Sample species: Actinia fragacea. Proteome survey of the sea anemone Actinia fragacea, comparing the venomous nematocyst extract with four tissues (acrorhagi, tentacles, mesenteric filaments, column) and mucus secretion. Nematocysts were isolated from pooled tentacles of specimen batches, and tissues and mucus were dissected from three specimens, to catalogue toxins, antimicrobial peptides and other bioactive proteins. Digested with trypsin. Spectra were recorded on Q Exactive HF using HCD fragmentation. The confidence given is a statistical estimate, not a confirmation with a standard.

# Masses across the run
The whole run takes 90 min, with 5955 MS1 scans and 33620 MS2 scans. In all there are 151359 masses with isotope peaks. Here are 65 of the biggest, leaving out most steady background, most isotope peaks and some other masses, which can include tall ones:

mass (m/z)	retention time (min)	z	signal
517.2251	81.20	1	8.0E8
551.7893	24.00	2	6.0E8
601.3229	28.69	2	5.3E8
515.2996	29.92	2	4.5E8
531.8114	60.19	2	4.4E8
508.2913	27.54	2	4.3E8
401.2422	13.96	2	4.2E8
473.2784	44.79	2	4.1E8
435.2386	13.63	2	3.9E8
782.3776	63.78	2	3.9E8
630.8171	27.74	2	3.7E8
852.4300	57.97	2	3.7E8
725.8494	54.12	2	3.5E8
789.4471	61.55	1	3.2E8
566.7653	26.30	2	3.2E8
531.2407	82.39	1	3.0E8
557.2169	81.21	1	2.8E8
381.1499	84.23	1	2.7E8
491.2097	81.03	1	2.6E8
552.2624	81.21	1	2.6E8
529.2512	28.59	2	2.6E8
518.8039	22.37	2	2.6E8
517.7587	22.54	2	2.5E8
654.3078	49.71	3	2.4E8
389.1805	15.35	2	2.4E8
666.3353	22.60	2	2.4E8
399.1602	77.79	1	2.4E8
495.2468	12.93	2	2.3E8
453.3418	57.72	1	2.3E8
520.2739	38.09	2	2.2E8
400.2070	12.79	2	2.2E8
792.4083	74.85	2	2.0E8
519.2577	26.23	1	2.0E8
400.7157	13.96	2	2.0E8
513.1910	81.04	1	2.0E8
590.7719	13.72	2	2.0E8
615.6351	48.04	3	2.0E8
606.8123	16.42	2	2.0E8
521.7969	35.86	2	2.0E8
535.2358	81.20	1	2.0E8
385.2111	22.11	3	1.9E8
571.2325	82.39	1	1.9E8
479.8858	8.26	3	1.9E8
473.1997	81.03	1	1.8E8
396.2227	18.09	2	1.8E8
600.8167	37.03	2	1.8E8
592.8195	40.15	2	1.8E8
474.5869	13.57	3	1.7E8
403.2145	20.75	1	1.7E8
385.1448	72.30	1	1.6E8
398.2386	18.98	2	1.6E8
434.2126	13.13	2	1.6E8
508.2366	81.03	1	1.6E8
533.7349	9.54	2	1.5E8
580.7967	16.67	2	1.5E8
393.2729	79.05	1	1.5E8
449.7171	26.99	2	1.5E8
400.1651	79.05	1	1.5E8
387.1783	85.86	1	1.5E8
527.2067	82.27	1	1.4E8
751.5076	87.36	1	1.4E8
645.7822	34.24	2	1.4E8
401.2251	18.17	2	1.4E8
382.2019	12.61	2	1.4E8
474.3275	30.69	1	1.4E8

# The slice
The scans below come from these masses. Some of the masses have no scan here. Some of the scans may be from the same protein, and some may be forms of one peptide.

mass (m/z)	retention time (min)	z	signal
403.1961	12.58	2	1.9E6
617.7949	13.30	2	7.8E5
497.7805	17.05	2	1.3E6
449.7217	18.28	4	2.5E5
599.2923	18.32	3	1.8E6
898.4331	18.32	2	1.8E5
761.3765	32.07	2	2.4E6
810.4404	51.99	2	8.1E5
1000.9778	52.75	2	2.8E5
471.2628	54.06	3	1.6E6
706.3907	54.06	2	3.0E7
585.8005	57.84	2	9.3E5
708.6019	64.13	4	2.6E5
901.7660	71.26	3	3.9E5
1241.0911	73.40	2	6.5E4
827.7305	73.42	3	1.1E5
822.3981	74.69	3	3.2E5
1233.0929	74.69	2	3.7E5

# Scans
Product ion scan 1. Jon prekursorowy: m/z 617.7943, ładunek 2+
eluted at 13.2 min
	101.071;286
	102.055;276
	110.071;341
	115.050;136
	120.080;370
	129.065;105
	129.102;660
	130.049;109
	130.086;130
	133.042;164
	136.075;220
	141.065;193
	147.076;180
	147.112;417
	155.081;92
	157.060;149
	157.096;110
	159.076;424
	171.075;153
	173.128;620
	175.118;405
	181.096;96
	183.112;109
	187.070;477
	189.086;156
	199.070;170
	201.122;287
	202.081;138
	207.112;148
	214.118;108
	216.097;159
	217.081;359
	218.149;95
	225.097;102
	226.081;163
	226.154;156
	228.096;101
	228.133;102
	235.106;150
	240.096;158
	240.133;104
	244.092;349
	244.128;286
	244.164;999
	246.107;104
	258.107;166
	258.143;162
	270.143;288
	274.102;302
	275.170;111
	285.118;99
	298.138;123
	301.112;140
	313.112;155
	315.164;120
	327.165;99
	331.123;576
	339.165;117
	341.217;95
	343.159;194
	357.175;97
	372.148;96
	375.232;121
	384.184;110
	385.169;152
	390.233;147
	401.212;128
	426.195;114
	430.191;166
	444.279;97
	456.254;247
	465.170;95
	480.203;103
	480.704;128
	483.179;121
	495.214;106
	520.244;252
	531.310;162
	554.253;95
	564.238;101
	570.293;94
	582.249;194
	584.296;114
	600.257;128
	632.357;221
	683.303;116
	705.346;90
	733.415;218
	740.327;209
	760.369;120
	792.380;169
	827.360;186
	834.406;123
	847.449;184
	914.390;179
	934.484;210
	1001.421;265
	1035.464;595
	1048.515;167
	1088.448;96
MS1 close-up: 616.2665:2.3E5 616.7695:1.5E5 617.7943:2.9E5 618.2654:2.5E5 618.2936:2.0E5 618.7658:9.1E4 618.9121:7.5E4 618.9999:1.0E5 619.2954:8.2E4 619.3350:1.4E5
Peak labels:
147.112  y1
244.164  y2
444.279  y4
531.310  y5
632.357  y6
847.449  y8
934.484  y9
1048.515  y10
187.070  b2
301.112  b3
129.102  y1-18
130.086  y1-17
226.154  y2-18
159.076  a2
102.055  imm(E)
Best candidate: GENSNTTSSLPK (secure)
From: Ran-binding protein 3-like isoform X1 (LOC116290936, A0A6P8HMP9, Actinia tenebrosa)

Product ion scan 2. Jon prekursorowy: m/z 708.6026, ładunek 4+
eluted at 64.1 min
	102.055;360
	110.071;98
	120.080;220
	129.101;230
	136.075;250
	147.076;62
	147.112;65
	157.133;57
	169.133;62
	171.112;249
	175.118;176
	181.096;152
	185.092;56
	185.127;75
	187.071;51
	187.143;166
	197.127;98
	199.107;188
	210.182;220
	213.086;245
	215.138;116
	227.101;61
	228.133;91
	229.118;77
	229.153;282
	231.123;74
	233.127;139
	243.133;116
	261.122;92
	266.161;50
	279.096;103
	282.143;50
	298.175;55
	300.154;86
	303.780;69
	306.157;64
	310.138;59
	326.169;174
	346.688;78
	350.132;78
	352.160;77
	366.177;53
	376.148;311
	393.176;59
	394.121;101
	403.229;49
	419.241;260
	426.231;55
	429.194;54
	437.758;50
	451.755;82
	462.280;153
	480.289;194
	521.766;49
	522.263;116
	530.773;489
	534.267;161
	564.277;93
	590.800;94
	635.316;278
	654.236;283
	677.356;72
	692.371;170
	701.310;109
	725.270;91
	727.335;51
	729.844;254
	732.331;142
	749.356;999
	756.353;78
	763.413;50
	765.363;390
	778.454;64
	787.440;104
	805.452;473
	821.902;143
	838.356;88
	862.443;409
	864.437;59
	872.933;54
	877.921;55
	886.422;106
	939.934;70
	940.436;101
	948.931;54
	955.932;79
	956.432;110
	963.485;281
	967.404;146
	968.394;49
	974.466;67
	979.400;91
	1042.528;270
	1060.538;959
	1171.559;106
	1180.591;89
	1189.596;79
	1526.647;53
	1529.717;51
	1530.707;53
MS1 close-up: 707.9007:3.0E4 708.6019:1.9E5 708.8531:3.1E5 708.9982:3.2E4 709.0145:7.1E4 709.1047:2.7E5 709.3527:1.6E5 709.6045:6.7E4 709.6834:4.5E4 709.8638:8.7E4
Peak labels:
175.118  y1
306.157  y2
419.241  y3
534.267  y4
635.316  y5
749.356  y6
862.443  y7
963.485  y8
1060.538  y9
530.773  y9^2+
266.161  b2
480.289  b4
692.371  b6
346.688  b6^2+
805.452  b7
403.229  b7^2+
451.755  b8^2+
1180.591  b10
590.800  b10^2+
729.844  b12^2+
1529.717  b13
765.363  b13^2+
821.902  b14^2+
886.422  b15^2+
732.331  y6-17
366.177  y6-18^2+
1042.528  y9-18
521.766  y9-18^2+
522.263  y9-17^2+
956.432  y16-18^2+
462.280  b4-18
787.440  b7-18
756.353  b13-18^2+
157.133  int(AL-28)
171.112  int(PT-28)
181.096  int(PT-18)
185.092  int(PD-28)
185.127  int(AL)
187.071  int(DA)
187.143  int(TL-28)
197.127  int(TL-18)
199.107  int(PT)
213.086  int(PD)
215.138  int(TL)
227.101  int(EP)
228.133  int(IN)
229.118  int(DL)
233.127  int(PY-28)
243.133  int(LE)
261.122  int(PY)
279.096  int(YD)
300.154  int(DAL)
326.169  int(LPD)
350.132  int(YDA)
376.148  int(PYD)
394.121  int(DYD)
426.231  int(PTIN)
429.194  int(DALE)
654.236  int(PYDYD)
701.310  int(PDLPYD)
725.270  int(PYDYDA)
102.055  imm(E)
110.071  imm(H)
136.075  imm(Y)
Best candidate: KHTLPDLPYDYDALEPTINTDIMR (secure)
From: Superoxide dismutase (LOC116292528, A0A6P8HSS1, Actinia tenebrosa)

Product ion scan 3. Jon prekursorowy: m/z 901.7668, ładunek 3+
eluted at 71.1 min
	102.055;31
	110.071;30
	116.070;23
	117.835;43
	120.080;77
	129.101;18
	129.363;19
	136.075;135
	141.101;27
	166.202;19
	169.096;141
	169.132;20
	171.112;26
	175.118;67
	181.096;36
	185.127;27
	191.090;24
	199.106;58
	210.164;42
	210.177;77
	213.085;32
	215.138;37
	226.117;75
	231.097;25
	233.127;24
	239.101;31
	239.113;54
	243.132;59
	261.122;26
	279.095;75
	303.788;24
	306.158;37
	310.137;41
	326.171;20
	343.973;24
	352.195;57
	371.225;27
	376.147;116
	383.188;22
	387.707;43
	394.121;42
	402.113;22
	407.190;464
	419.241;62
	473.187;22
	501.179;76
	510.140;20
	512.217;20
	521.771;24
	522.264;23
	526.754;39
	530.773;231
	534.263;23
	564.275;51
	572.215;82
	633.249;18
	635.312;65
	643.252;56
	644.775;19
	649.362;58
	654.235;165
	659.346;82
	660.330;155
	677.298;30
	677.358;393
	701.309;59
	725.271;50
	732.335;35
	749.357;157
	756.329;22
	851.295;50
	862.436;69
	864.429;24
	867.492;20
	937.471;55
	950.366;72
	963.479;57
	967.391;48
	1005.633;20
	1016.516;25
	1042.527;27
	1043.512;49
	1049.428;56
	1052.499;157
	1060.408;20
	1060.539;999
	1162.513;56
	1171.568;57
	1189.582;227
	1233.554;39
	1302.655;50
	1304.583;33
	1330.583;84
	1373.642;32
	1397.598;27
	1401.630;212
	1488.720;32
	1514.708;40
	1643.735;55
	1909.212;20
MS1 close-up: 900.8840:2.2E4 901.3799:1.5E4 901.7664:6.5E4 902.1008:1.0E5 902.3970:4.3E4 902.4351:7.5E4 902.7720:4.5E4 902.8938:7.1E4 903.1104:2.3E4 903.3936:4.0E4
Compared with scan 2, this peptide measures about 128.10 Da lighter. Recurring here: that scan's y3, y4, y5, y6, y7, y8, y9 and y9^2+. Shifted by that mass, divided by the ion's charge: scan 2's b4 to 352.195 (b3 here), b6 to 564.275 (b5 here), b7 to 677.358 (b6 here), b8^2+ to 387.707 (b7^2+ here), b10 to 1052.499 (b9 here).
Peak labels:
175.118  y1
306.158  y2
419.241  y3
534.263  y4
635.312  y5
749.357  y6
862.436  y7
963.479  y8
1060.539  y9
530.773  y9^2+
1189.582  y10
1302.655  y11
1488.720  y13
239.113  b2
352.195  b3
564.275  b5
677.358  b6
387.707  b7^2+
937.471  b8
1052.499  b9
526.754  b9^2+
1330.583  b11
1401.630  b12
701.309  b12^2+
1514.708  b13
1643.735  b14
732.335  y6-17
1042.527  y9-18
1043.512  y9-17
521.771  y9-18^2+
522.264  y9-17^2+
1171.568  y10-18
659.346  b6-18
649.362  a6
171.112  int(PT-28)
181.096  int(PT-18)
185.127  int(AL)
199.106  int(PT)
213.085  int(PD)
215.138  int(TL)
233.127  int(PY-28)
243.132  int(LE)
261.122  int(PY)
279.095  int(YD)
326.171  int(LPD)
376.147  int(PYD)
394.121  int(DYD)
654.235  int(PYDYD)
725.271  int(PYDYDA)
102.055  imm(E)
110.071  imm(H)
136.075  imm(Y)
Best candidate: HTLPDLPYDYDALEPTINTDIMR (secure)
From: Superoxide dismutase (LOC116292528, A0A6P8HSS1, Actinia tenebrosa)

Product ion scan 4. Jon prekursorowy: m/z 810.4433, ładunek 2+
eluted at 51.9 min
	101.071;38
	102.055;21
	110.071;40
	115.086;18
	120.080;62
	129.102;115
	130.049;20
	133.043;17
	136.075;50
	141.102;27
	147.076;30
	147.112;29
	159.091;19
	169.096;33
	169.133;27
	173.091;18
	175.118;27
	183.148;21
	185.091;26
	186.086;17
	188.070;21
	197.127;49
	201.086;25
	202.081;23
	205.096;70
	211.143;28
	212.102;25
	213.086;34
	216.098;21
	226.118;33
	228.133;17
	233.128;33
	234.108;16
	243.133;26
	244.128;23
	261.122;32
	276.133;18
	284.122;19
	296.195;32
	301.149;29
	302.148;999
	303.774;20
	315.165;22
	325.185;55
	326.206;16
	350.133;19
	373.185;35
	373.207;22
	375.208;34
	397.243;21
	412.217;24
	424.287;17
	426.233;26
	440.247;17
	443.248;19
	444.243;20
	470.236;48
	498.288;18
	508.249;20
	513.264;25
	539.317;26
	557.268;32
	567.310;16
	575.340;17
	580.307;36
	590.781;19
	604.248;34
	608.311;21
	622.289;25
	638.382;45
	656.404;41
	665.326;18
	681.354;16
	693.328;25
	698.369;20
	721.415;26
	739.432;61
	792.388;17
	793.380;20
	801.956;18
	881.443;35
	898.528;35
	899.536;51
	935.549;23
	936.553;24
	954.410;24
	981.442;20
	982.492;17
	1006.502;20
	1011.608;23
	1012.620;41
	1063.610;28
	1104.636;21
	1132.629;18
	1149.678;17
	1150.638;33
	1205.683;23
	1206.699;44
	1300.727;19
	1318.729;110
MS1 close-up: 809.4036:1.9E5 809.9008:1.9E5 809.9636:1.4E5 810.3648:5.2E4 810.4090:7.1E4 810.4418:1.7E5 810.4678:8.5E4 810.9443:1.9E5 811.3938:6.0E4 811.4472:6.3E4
Peak labels:
205.096  y1
302.148  y2
373.185  y3
470.236  y4
557.268  y5
881.443  y8
982.492  y9
440.247  b4
539.317  b5
638.382  b6
739.432  b7
935.549  b9
1063.610  b10
1150.638  b11
1318.729  b13
325.185  b3-18
721.415  b7-18
1132.629  b11-18
567.310  b11-17^2+
1300.727  b13-18
141.102  int(PA-28)
169.096  int(PA)
169.133  int(PV-28)
185.091  int(SP)
197.127  int(PV)
216.098  int(QS)
228.133  int(VQ)
244.128  int(DK)
296.195  int(PVV)
315.165  int(VQS)
397.243  int(PVVT)
412.217  int(PVQS)
424.287  int(KPVV)
426.233  int(TPVQ)
580.307  int(PVQSPA)
101.071  imm(Q)
159.091  imm(W)
936.553  b9 iso1
Best candidate: VDKPVVTPVQSPAPW (secure)
From: La-related protein 4B-like isoform X1 (LOC116303462, A0A6P8IPR5, Actinia tenebrosa)

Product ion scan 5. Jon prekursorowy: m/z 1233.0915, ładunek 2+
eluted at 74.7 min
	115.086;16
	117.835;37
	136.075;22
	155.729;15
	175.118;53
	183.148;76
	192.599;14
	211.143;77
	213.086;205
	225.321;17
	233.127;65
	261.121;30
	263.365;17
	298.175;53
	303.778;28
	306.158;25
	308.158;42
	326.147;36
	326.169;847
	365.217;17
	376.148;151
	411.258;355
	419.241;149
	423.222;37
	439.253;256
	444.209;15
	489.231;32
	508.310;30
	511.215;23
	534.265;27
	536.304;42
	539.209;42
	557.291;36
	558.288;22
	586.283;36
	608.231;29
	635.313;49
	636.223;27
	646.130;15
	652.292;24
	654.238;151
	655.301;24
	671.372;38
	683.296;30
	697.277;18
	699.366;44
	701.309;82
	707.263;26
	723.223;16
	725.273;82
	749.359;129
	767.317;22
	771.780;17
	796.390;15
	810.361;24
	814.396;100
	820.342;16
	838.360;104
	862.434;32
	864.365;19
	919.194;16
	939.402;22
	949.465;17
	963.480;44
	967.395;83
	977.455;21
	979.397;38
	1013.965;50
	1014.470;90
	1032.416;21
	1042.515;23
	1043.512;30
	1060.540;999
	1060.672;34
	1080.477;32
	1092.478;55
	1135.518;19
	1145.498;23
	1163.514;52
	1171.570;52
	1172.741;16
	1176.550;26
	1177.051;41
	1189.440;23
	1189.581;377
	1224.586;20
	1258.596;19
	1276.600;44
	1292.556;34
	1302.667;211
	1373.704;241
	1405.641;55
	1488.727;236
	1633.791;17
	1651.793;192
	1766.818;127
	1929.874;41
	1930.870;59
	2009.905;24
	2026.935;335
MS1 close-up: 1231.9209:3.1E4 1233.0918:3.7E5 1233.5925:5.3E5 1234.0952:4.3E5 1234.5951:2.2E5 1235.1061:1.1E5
Compared with scan 3, this peptide measures about 238.11 Da lighter. The peaks in common include scan 3's y5, y6, y7, y8, y9, y10, y11 and y13. Shifted by that mass: scan 3's b5 to 326.169 (b3 here), b6 to 439.253 (b4 here), b8 to 699.366 (b6 here), b9 to 814.396 (b7 here), b11 to 1092.478 (b9 here).
Peak labels:
175.118  y1
306.158  y2
419.241  y3
534.265  y4
635.313  y5
749.359  y6
862.434  y7
963.480  y8
1060.540  y9
1189.581  y10
1302.667  y11
1373.704  y12
1488.727  y13
1651.793  y14
1766.818  y15
1929.874  y16
2026.935  y17
1013.965  y17^2+
1176.550  y20^2+
211.143  b2
326.169  b3
439.253  b4
536.304  b5
699.366  b6
814.396  b7
977.455  b8
1092.478  b9
1163.514  b10
1276.600  b11
1405.641  b12
1043.512  y9-17
1171.570  y10-18
586.283  y10-18^2+
1633.791  y14-18
2009.905  y17-17
308.158  b3-18
796.390  b7-18
1145.498  b10-18
1258.596  b11-18
183.148  a2
298.175  a3
411.258  a4
508.310  a5
671.372  a6
949.465  a8
1135.518  a10
1224.586  prec-17^2+
213.086  int(PD)
233.127  int(PY-28)
261.121  int(PY)
376.148  int(PYD)
423.222  int(PDLP)
444.209  int(INTD)
489.231  int(DLPY)
539.209  int(PYDY)
654.238  int(PYDYD)
701.309  int(PDLPYD)
725.273  int(PYDYDA)
136.075  imm(Y)
1014.470  y17^2+ iso1
1177.051  y20^2+ iso1
1930.870  y16 iso1
Best candidate: LPDLPYDYDALEPTINTDIMR (secure)
From: Superoxide dismutase (LOC116292528, A0A6P8HSS1, Actinia tenebrosa)

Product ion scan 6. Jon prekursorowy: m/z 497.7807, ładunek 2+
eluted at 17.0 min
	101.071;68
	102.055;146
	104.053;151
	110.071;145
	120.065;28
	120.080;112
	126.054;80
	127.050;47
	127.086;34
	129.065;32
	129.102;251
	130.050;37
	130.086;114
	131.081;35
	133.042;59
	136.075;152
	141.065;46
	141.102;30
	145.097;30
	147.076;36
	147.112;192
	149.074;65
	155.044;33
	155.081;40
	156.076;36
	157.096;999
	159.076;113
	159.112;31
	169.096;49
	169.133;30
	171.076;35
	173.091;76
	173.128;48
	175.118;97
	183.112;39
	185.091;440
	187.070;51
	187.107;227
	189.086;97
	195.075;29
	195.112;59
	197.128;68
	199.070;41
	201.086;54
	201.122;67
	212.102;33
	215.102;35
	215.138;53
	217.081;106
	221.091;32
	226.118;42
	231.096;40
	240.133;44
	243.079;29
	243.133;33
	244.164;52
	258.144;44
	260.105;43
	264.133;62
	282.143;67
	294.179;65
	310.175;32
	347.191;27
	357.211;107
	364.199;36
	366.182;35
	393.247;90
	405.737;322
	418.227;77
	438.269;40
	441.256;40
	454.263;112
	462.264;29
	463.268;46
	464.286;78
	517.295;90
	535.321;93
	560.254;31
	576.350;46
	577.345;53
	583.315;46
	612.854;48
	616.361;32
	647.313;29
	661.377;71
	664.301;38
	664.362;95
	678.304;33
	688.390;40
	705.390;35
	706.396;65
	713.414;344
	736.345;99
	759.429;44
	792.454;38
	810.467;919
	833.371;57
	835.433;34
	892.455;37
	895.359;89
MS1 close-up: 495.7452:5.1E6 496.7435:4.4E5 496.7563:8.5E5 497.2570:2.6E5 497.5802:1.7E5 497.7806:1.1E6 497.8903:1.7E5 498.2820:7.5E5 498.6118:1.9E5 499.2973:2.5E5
Peak labels:
147.112  y1
347.191  y3
418.227  y4
517.295  y5
616.361  y6
713.414  y7
357.211  y7^2+
810.467  y8
405.737  y8^2+
454.263  y9^2+
185.091  b2
282.143  b3
129.102  y1-18
130.086  y1-17
258.144  y2-18
792.454  y8-18
264.133  b3-18
157.096  a2
169.133  int(PV-28)
173.091  int(AE-28)
195.112  int(PP)
197.128  int(PV)
201.086  int(AE)
294.179  int(PPV)
393.247  int(PPVV)
438.269  int(PVVAA)
464.286  int(PPVVA)
535.321  int(PPVVAA)
102.055  imm(E)
Best candidate: SPPPVVAAEK (secure)
From: La-related protein 4B-like isoform X1 (LOC116303462, A0A6P8IPR5, Actinia tenebrosa)

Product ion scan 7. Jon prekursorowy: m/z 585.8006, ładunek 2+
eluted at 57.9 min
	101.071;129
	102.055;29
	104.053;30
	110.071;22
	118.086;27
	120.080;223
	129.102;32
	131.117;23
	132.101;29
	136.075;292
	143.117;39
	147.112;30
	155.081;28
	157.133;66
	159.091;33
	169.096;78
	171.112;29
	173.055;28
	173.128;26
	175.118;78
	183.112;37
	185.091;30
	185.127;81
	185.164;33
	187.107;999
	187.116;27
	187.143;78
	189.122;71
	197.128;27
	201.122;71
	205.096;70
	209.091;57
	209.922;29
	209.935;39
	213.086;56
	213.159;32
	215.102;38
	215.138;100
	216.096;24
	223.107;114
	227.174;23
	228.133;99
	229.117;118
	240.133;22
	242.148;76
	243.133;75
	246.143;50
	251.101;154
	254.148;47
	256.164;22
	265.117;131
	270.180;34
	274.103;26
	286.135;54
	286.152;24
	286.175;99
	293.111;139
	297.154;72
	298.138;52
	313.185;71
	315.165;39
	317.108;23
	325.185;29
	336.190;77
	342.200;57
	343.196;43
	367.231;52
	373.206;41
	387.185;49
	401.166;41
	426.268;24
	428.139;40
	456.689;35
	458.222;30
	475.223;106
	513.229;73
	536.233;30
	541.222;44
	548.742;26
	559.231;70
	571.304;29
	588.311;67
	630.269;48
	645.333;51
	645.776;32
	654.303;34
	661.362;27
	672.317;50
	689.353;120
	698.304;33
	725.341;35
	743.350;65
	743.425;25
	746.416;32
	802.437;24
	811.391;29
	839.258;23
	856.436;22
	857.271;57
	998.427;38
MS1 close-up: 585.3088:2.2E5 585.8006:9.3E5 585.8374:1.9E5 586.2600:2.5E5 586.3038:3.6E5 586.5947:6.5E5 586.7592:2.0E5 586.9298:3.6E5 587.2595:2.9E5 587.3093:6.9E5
Peak labels:
187.107  y2
315.165  y3
173.055  b2
286.135  b3
401.166  b4
559.231  b6
672.317  b7
743.350  b8
856.436  b9
169.096  y2-18
297.154  y3-18
298.138  y3-17
541.222  b6-18
654.303  b7-18
725.341  b8-18
256.164  int(AIA)
274.103  int(DSA)
313.185  int(ALQ)
343.196  int(SAIA)
387.185  int(LDSA)
426.268  int(IALQ)
101.071  imm(Q)
Best candidate: GDLDSAIALQPA (secure)
From: Superoxide dismutase (LOC116292528, A0A6P8HSS1, Actinia tenebrosa)

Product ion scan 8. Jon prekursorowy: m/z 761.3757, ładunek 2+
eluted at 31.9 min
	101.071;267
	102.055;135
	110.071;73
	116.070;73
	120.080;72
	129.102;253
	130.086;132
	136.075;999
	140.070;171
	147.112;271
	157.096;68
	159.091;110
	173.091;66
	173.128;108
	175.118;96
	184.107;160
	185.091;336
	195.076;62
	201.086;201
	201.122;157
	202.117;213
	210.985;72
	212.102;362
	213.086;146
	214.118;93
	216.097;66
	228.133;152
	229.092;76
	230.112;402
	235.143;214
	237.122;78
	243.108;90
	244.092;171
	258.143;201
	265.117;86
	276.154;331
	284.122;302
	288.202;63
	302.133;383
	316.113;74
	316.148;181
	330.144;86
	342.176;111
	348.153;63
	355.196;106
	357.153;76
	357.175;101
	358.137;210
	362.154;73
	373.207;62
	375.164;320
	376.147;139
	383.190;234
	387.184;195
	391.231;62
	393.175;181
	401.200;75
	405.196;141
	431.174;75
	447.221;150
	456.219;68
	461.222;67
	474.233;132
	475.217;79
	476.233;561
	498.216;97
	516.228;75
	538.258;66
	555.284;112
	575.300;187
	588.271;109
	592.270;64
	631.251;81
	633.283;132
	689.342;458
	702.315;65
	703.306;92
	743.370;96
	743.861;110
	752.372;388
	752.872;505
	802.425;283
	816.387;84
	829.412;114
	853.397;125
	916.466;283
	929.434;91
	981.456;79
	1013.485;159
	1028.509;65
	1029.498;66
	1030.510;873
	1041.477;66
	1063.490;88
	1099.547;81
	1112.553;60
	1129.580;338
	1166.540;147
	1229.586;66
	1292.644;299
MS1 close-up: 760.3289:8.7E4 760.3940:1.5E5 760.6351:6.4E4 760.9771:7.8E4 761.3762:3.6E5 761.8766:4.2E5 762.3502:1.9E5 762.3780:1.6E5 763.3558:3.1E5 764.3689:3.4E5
Peak labels:
147.112  y1
276.154  y2
405.196  y3
476.233  y4
575.300  y5
689.342  y6
802.425  y7
916.466  y8
1030.510  y9
1129.580  y10
1292.644  y11
230.112  b2
393.175  b3
129.102  y1-18
130.086  y1-17
258.143  y2-18
387.184  y3-18
1013.485  y9-17
1112.553  y10-17
212.102  b2-18
213.086  b2-17
375.164  b3-18
376.147  b3-17
474.233  b4-18
475.217  b4-17
588.271  b5-18
702.315  b6-18
703.306  b6-17
816.387  b7-17
929.434  b8-18
1028.509  b9-18
1029.498  b9-17
1099.547  b10-18
101.071  a1
202.117  a2
752.372  prec-18^2+
173.091  int(AE-28)
201.086  int(AE)
214.118  int(VN)
228.133  int(NL)
229.092  int(NN)
237.122  int(TY-28)
265.117  int(TY)
342.176  int(NNL)
456.219  int(NNLN)
102.055  imm(E)
136.075  imm(Y)
752.872  prec-18^2+ iso1
Best candidate: QTYVNNLNVAEEK (secure)
From: Superoxide dismutase (LOC116292528, A0A6P8HSS1, Actinia tenebrosa)

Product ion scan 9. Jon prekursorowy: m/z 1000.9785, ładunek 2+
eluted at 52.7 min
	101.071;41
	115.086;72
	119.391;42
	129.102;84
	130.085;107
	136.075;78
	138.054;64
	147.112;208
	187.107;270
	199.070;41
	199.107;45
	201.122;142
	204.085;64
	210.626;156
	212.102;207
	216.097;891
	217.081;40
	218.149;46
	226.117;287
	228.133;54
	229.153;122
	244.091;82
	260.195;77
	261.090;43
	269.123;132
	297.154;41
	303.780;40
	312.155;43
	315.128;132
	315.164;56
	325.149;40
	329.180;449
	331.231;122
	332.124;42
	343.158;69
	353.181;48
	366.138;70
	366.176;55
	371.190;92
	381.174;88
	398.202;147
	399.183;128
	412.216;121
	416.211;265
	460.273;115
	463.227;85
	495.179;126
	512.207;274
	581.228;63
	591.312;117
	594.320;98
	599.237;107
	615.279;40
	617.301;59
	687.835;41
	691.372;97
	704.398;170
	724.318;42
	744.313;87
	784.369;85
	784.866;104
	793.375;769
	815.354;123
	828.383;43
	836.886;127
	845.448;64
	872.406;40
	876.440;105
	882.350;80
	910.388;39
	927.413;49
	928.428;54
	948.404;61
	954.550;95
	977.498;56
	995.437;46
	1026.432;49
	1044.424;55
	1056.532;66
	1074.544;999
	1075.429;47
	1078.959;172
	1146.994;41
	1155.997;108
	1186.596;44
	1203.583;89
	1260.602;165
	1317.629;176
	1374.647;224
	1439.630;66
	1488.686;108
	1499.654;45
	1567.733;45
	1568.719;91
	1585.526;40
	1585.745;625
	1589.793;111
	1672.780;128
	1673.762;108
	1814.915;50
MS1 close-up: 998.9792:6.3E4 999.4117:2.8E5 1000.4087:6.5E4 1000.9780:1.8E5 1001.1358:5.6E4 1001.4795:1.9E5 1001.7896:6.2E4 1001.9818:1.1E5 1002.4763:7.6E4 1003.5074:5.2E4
Peak labels:
147.112  y1
260.195  y2
331.231  y3
460.273  y4
591.312  y5
704.398  y6
876.440  y8
977.498  y9
1074.544  y10
1203.583  y11
1260.602  y12
1317.629  y13
1374.647  y14
687.835  y14^2+
1488.686  y15
1585.745  y16
793.375  y16^2+
1672.780  y17
836.886  y17^2+
216.097  b2
329.180  b3
416.211  b4
927.413  b10
129.102  y1-18
130.085  y1-17
1056.532  y10-18
1567.733  y16-18
1568.719  y16-17
784.369  y16-18^2+
784.866  y16-17^2+
828.383  y17-17^2+
199.070  b2-17
312.155  b3-17
398.202  b4-18
399.183  b4-17
724.318  b8-17
910.388  b10-17
199.107  int(PT)
201.122  int(LS)
212.102  int(PN)
228.133  int(NL)
244.091  int(GGE)
261.090  int(ME)
269.123  int(PNG)
297.154  int(NLS-18)
315.164  int(NLS)
332.124  int(MEA)
412.216  int(NLSP)
512.207  int(PNGGGE)
615.279  int(PTGDLM)
Best candidate: TNLSPNGGGEPTGDLMEAIK (secure)
From: Superoxide dismutase (LOC116292528, A0A6P8HSS1, Actinia tenebrosa)

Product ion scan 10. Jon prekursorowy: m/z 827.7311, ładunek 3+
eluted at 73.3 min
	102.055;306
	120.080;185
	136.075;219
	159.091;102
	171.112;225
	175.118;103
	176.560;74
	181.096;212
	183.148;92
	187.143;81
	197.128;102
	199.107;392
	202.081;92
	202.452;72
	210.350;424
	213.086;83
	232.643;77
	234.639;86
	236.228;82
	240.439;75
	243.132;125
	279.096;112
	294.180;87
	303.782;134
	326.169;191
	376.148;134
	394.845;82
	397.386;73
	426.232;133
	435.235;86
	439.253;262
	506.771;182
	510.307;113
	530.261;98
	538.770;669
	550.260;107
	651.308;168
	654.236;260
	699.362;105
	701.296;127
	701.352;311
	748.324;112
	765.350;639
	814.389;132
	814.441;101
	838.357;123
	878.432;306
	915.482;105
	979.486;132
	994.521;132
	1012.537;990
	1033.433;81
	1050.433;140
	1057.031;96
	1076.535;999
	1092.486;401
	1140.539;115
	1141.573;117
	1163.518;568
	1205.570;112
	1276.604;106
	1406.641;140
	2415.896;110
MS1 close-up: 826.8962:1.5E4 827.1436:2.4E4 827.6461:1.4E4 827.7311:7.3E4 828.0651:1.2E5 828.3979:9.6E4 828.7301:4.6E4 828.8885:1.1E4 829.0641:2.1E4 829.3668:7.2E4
Relative to scan 5, this peptide measures about 16.00 Da heavier. The peaks in common include scan 5's b3, b4, b6, b7, b9, b10, b11 and y1. Shifted by that mass: scan 5's y3 to 435.235, y4 to 550.260, y5 to 651.308, y6 to 765.350, y7 to 878.432.
Peak labels:
175.118  y1
435.235  y3
550.260  y4
651.308  y5
765.350  y6
878.432  y7
979.486  y8
1076.535  y9
538.770  y9^2+
1205.570  y10
326.169  b3
439.253  b4
699.362  b6
814.389  b7
1092.486  b9
1163.518  b10
1276.604  b11
701.352  y6-64
748.324  y6-17
814.441  y7-64
915.482  y8-64
1012.537  y9-64
506.771  y9-64^2+
530.261  y9-17^2+
1141.573  y10-64
183.148  a2
171.112  int(PT-28)
181.096  int(PT-18)
199.107  int(PT)
213.086  int(PD)
243.132  int(LE)
279.096  int(YD)
376.148  int(PYD)
426.232  int(PTIN)
654.236  int(PYDYD)
102.055  imm(E)
136.075  imm(Y)
Best candidate: LPDLPYDYDALEPTINTDIM[+15.9949]R (secure)
From: Superoxide dismutase (LOC116292528, A0A6P8HSS1, Actinia tenebrosa)

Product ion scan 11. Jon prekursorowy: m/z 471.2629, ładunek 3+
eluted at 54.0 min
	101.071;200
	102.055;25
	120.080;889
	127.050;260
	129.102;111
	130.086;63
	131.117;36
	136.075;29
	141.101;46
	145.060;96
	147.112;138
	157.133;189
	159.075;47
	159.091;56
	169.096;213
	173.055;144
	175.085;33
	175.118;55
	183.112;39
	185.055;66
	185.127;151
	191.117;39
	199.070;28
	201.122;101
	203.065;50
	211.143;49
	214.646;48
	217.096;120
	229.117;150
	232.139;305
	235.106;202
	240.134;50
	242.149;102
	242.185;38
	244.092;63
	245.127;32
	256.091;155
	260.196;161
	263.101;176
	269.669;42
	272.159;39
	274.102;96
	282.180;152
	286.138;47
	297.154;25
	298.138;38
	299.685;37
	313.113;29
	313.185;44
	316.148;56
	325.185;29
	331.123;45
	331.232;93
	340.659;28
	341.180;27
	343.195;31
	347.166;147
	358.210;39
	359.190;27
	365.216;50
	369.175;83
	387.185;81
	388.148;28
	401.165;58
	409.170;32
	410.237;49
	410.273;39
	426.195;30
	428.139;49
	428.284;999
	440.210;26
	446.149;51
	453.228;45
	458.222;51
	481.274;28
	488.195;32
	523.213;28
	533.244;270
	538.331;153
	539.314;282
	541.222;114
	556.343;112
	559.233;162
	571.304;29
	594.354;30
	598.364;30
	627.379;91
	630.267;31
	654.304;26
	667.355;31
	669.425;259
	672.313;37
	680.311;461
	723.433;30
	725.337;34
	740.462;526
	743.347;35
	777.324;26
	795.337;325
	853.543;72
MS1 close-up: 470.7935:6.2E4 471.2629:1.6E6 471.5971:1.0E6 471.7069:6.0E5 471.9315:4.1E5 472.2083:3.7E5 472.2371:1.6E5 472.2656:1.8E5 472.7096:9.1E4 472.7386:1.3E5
Compared with scan 7, this peptide measures about 241.18 Da heavier. The peaks in common include scan 7's b2, b3, b4, b6, b7 and b8. Shifted by that mass: scan 7's y2 to 428.284 (y4 here), y3 to 556.343 (y5 here).
Peak labels:
147.112  y1
260.196  y2
331.232  y3
428.284  y4
214.646  y4^2+
556.343  y5
669.425  y6
740.462  y7
853.543  y8
173.055  b2
286.138  b3
401.165  b4
488.195  b5
559.233  b6
672.313  b7
743.347  b8
129.102  y1-18
130.086  y1-17
242.185  y2-18
410.273  y4-18
539.314  y5-17
723.433  y7-17
541.222  b6-18
654.304  b7-18
725.337  b8-18
145.060  a2
256.091  int(DSA-18)
272.159  int(SAI)
274.102  int(DSA)
282.180  int(PAL)
297.154  int(QPA)
298.138  int(LDS-18)
313.185  int(ALQ)
316.148  int(LDS)
343.195  int(SAIA)
387.185  int(LDSA)
410.237  int(ALQP)
101.071  imm(Q)
Best candidate: GDLDSAIALQPALK (secure)
From: Superoxide dismutase (LOC116292528, A0A6P8HSS1, Actinia tenebrosa)

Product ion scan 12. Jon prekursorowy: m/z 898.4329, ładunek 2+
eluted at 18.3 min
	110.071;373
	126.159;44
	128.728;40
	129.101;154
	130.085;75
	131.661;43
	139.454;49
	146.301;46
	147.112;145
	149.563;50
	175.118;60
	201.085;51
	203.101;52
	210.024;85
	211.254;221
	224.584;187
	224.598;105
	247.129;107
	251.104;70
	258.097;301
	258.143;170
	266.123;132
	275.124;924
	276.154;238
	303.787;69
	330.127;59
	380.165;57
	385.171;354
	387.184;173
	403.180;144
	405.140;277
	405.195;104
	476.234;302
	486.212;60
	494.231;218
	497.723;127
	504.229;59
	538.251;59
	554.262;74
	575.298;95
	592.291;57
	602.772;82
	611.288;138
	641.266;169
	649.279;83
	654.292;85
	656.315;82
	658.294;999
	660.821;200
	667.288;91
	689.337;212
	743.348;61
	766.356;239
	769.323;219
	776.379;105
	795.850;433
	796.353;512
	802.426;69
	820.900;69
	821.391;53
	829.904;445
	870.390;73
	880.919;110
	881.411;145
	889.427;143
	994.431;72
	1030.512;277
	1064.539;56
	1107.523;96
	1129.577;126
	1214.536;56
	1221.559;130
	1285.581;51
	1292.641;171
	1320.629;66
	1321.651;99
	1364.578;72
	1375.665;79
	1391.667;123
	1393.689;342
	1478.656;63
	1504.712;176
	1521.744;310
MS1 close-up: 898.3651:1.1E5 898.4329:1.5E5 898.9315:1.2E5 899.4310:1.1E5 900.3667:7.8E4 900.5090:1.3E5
Relative to scan 8, the neutral mass is about 274.11 Da heavier. The peaks in common include scan 8's y3, y4, y5, y6, y7, y9, y10 and y11. Shifted by that mass: that scan's b2 to 504.229 (b4 here), b3 to 667.288 (b5 here).
Peak labels:
147.112  y1
276.154  y2
405.195  y3
476.234  y4
575.298  y5
689.337  y6
802.426  y7
1030.512  y9
1129.577  y10
1292.641  y11
1393.689  y12
1521.744  y13
829.904  y14^2+
275.124  b2
403.180  b3
504.229  b4
667.288  b5
766.356  b6
994.431  b8
497.723  b8^2+
1107.523  b9
554.262  b9^2+
1221.559  b10
611.288  b10^2+
1320.629  b11
660.821  b11^2+
1391.667  b12
129.101  y1-18
130.085  y1-17
258.143  y2-18
387.184  y3-18
1375.665  y12-18
1504.712  y13-17
820.900  y14-18^2+
821.391  y14-17^2+
385.171  b3-18
486.212  b4-18
649.279  b5-18
602.772  b10-17^2+
247.129  a2
889.427  prec-18^2+
201.085  int(AE)
266.123  int(HQ)
330.127  int(AEE)
110.071  imm(H)
Best candidate: HHQTYVNNLNVAEEK (secure)
From: Superoxide dismutase (LOC116292528, A0A6P8HSS1, Actinia tenebrosa)

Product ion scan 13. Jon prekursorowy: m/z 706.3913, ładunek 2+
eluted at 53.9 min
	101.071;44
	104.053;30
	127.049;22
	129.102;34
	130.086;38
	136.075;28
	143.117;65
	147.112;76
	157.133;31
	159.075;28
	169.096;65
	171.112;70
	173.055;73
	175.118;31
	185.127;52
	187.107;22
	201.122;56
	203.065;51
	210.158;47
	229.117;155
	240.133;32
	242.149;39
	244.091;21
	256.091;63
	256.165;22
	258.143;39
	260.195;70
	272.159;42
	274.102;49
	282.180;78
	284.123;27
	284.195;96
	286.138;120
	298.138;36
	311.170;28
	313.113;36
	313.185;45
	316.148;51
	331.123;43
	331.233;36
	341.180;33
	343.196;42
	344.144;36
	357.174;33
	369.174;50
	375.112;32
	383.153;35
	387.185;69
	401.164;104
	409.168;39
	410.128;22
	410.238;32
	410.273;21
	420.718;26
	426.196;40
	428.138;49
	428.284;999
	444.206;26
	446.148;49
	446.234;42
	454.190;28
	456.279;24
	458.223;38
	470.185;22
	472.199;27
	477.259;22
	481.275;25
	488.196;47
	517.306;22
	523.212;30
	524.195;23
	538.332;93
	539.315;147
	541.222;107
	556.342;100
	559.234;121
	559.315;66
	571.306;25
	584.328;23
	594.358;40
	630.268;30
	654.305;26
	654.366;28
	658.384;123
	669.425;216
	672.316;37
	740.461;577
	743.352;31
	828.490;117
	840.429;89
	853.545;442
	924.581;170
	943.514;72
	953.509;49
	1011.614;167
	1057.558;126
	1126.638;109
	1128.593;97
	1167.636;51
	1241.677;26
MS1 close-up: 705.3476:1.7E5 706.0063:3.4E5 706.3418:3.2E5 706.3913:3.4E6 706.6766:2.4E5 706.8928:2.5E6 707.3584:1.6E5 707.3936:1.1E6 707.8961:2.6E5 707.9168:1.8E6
Same neutral mass as scan 11, in a different charge state and at about the same time. The peaks in common include scan 11's y1, y2, y3, y4, y5, y6, y7 and y8.
Peak labels:
147.112  y1
260.195  y2
331.233  y3
428.284  y4
556.342  y5
669.425  y6
740.461  y7
853.545  y8
924.581  y9
1011.614  y10
1126.638  y11
173.055  b2
286.138  b3
401.164  b4
488.196  b5
559.234  b6
672.316  b7
743.352  b8
129.102  y1-18
130.086  y1-17
410.273  y4-18
539.315  y5-17
383.153  b4-18
470.185  b5-18
541.222  b6-18
654.305  b7-18
258.143  a3
157.133  int(AI-28)
159.075  int(SA)
169.096  int(PA)
185.127  int(AI)
201.122  int(DL-28)
203.065  int(DS)
229.117  int(DL)
242.149  int(LQ)
256.091  int(DSA-18)
256.165  int(AIA)
272.159  int(SAI)
274.102  int(DSA)
282.180  int(PAL)
298.138  int(LDS-18)
313.185  int(ALQ)
316.148  int(LDS)
343.196  int(SAIA)
344.144  int(DLD)
387.185  int(LDSA)
410.238  int(ALQP)
101.071  imm(Q)
Best candidate: GDLDSAIALQPALK (secure)
From: Superoxide dismutase (LOC116292528, A0A6P8HSS1, Actinia tenebrosa)

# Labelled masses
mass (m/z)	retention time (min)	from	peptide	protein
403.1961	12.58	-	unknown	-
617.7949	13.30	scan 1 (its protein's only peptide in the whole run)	GENSNTTSSLPK	Ran-binding protein 3-like isoform X1 (A0A6P8HMP9) (rests on one peptide)
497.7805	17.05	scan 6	SPPPVVAAEK	La-related protein 4B-like isoform X1 (A0A6P8IPR5)
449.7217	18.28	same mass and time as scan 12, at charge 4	HHQTYVNNLNVAEEK	Superoxide dismutase (A0A6P8HSS1)
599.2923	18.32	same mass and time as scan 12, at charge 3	HHQTYVNNLNVAEEK	Superoxide dismutase (A0A6P8HSS1)
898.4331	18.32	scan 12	HHQTYVNNLNVAEEK	Superoxide dismutase (A0A6P8HSS1)
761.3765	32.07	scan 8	QTYVNNLNVAEEK	Superoxide dismutase (A0A6P8HSS1)
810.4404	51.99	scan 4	VDKPVVTPVQSPAPW	La-related protein 4B-like isoform X1 (A0A6P8IPR5)
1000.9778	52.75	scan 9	TNLSPNGGGEPTGDLMEAIK	Superoxide dismutase (A0A6P8HSS1)
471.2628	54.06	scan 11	GDLDSAIALQPALK	Superoxide dismutase (A0A6P8HSS1)
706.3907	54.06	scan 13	GDLDSAIALQPALK	Superoxide dismutase (A0A6P8HSS1)
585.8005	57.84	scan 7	GDLDSAIALQPA	Superoxide dismutase (A0A6P8HSS1)
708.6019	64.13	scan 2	KHTLPDLPYDYDALEPTINTDIMR	Superoxide dismutase (A0A6P8HSS1)
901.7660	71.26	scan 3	HTLPDLPYDYDALEPTINTDIMR	Superoxide dismutase (A0A6P8HSS1)
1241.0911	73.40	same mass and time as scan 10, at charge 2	LPDLPYDYDALEPTINTDIM[+15.9949]R	Superoxide dismutase (A0A6P8HSS1)
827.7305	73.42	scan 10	LPDLPYDYDALEPTINTDIM[+15.9949]R	Superoxide dismutase (A0A6P8HSS1)
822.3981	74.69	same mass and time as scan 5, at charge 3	LPDLPYDYDALEPTINTDIMR	Superoxide dismutase (A0A6P8HSS1)
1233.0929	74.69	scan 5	LPDLPYDYDALEPTINTDIMR	Superoxide dismutase (A0A6P8HSS1)

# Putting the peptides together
- Scans 2, 3, 5, 7, 8, 9, 10, 11, 12 and 13: 8 peptides of Superoxide dismutase (LOC116292528, A0A6P8HSS1, Actinia tenebrosa). These scans cover residues 27-50, 56-70, 78-91 and 105-124 of its 224 residues.
- Scans 4 and 6: 2 peptides of La-related protein 4B-like isoform X1 (LOC116303462, A0A6P8IPR5, Actinia tenebrosa). These scans cover residues 550-564 and 605-614 of its 665 residues.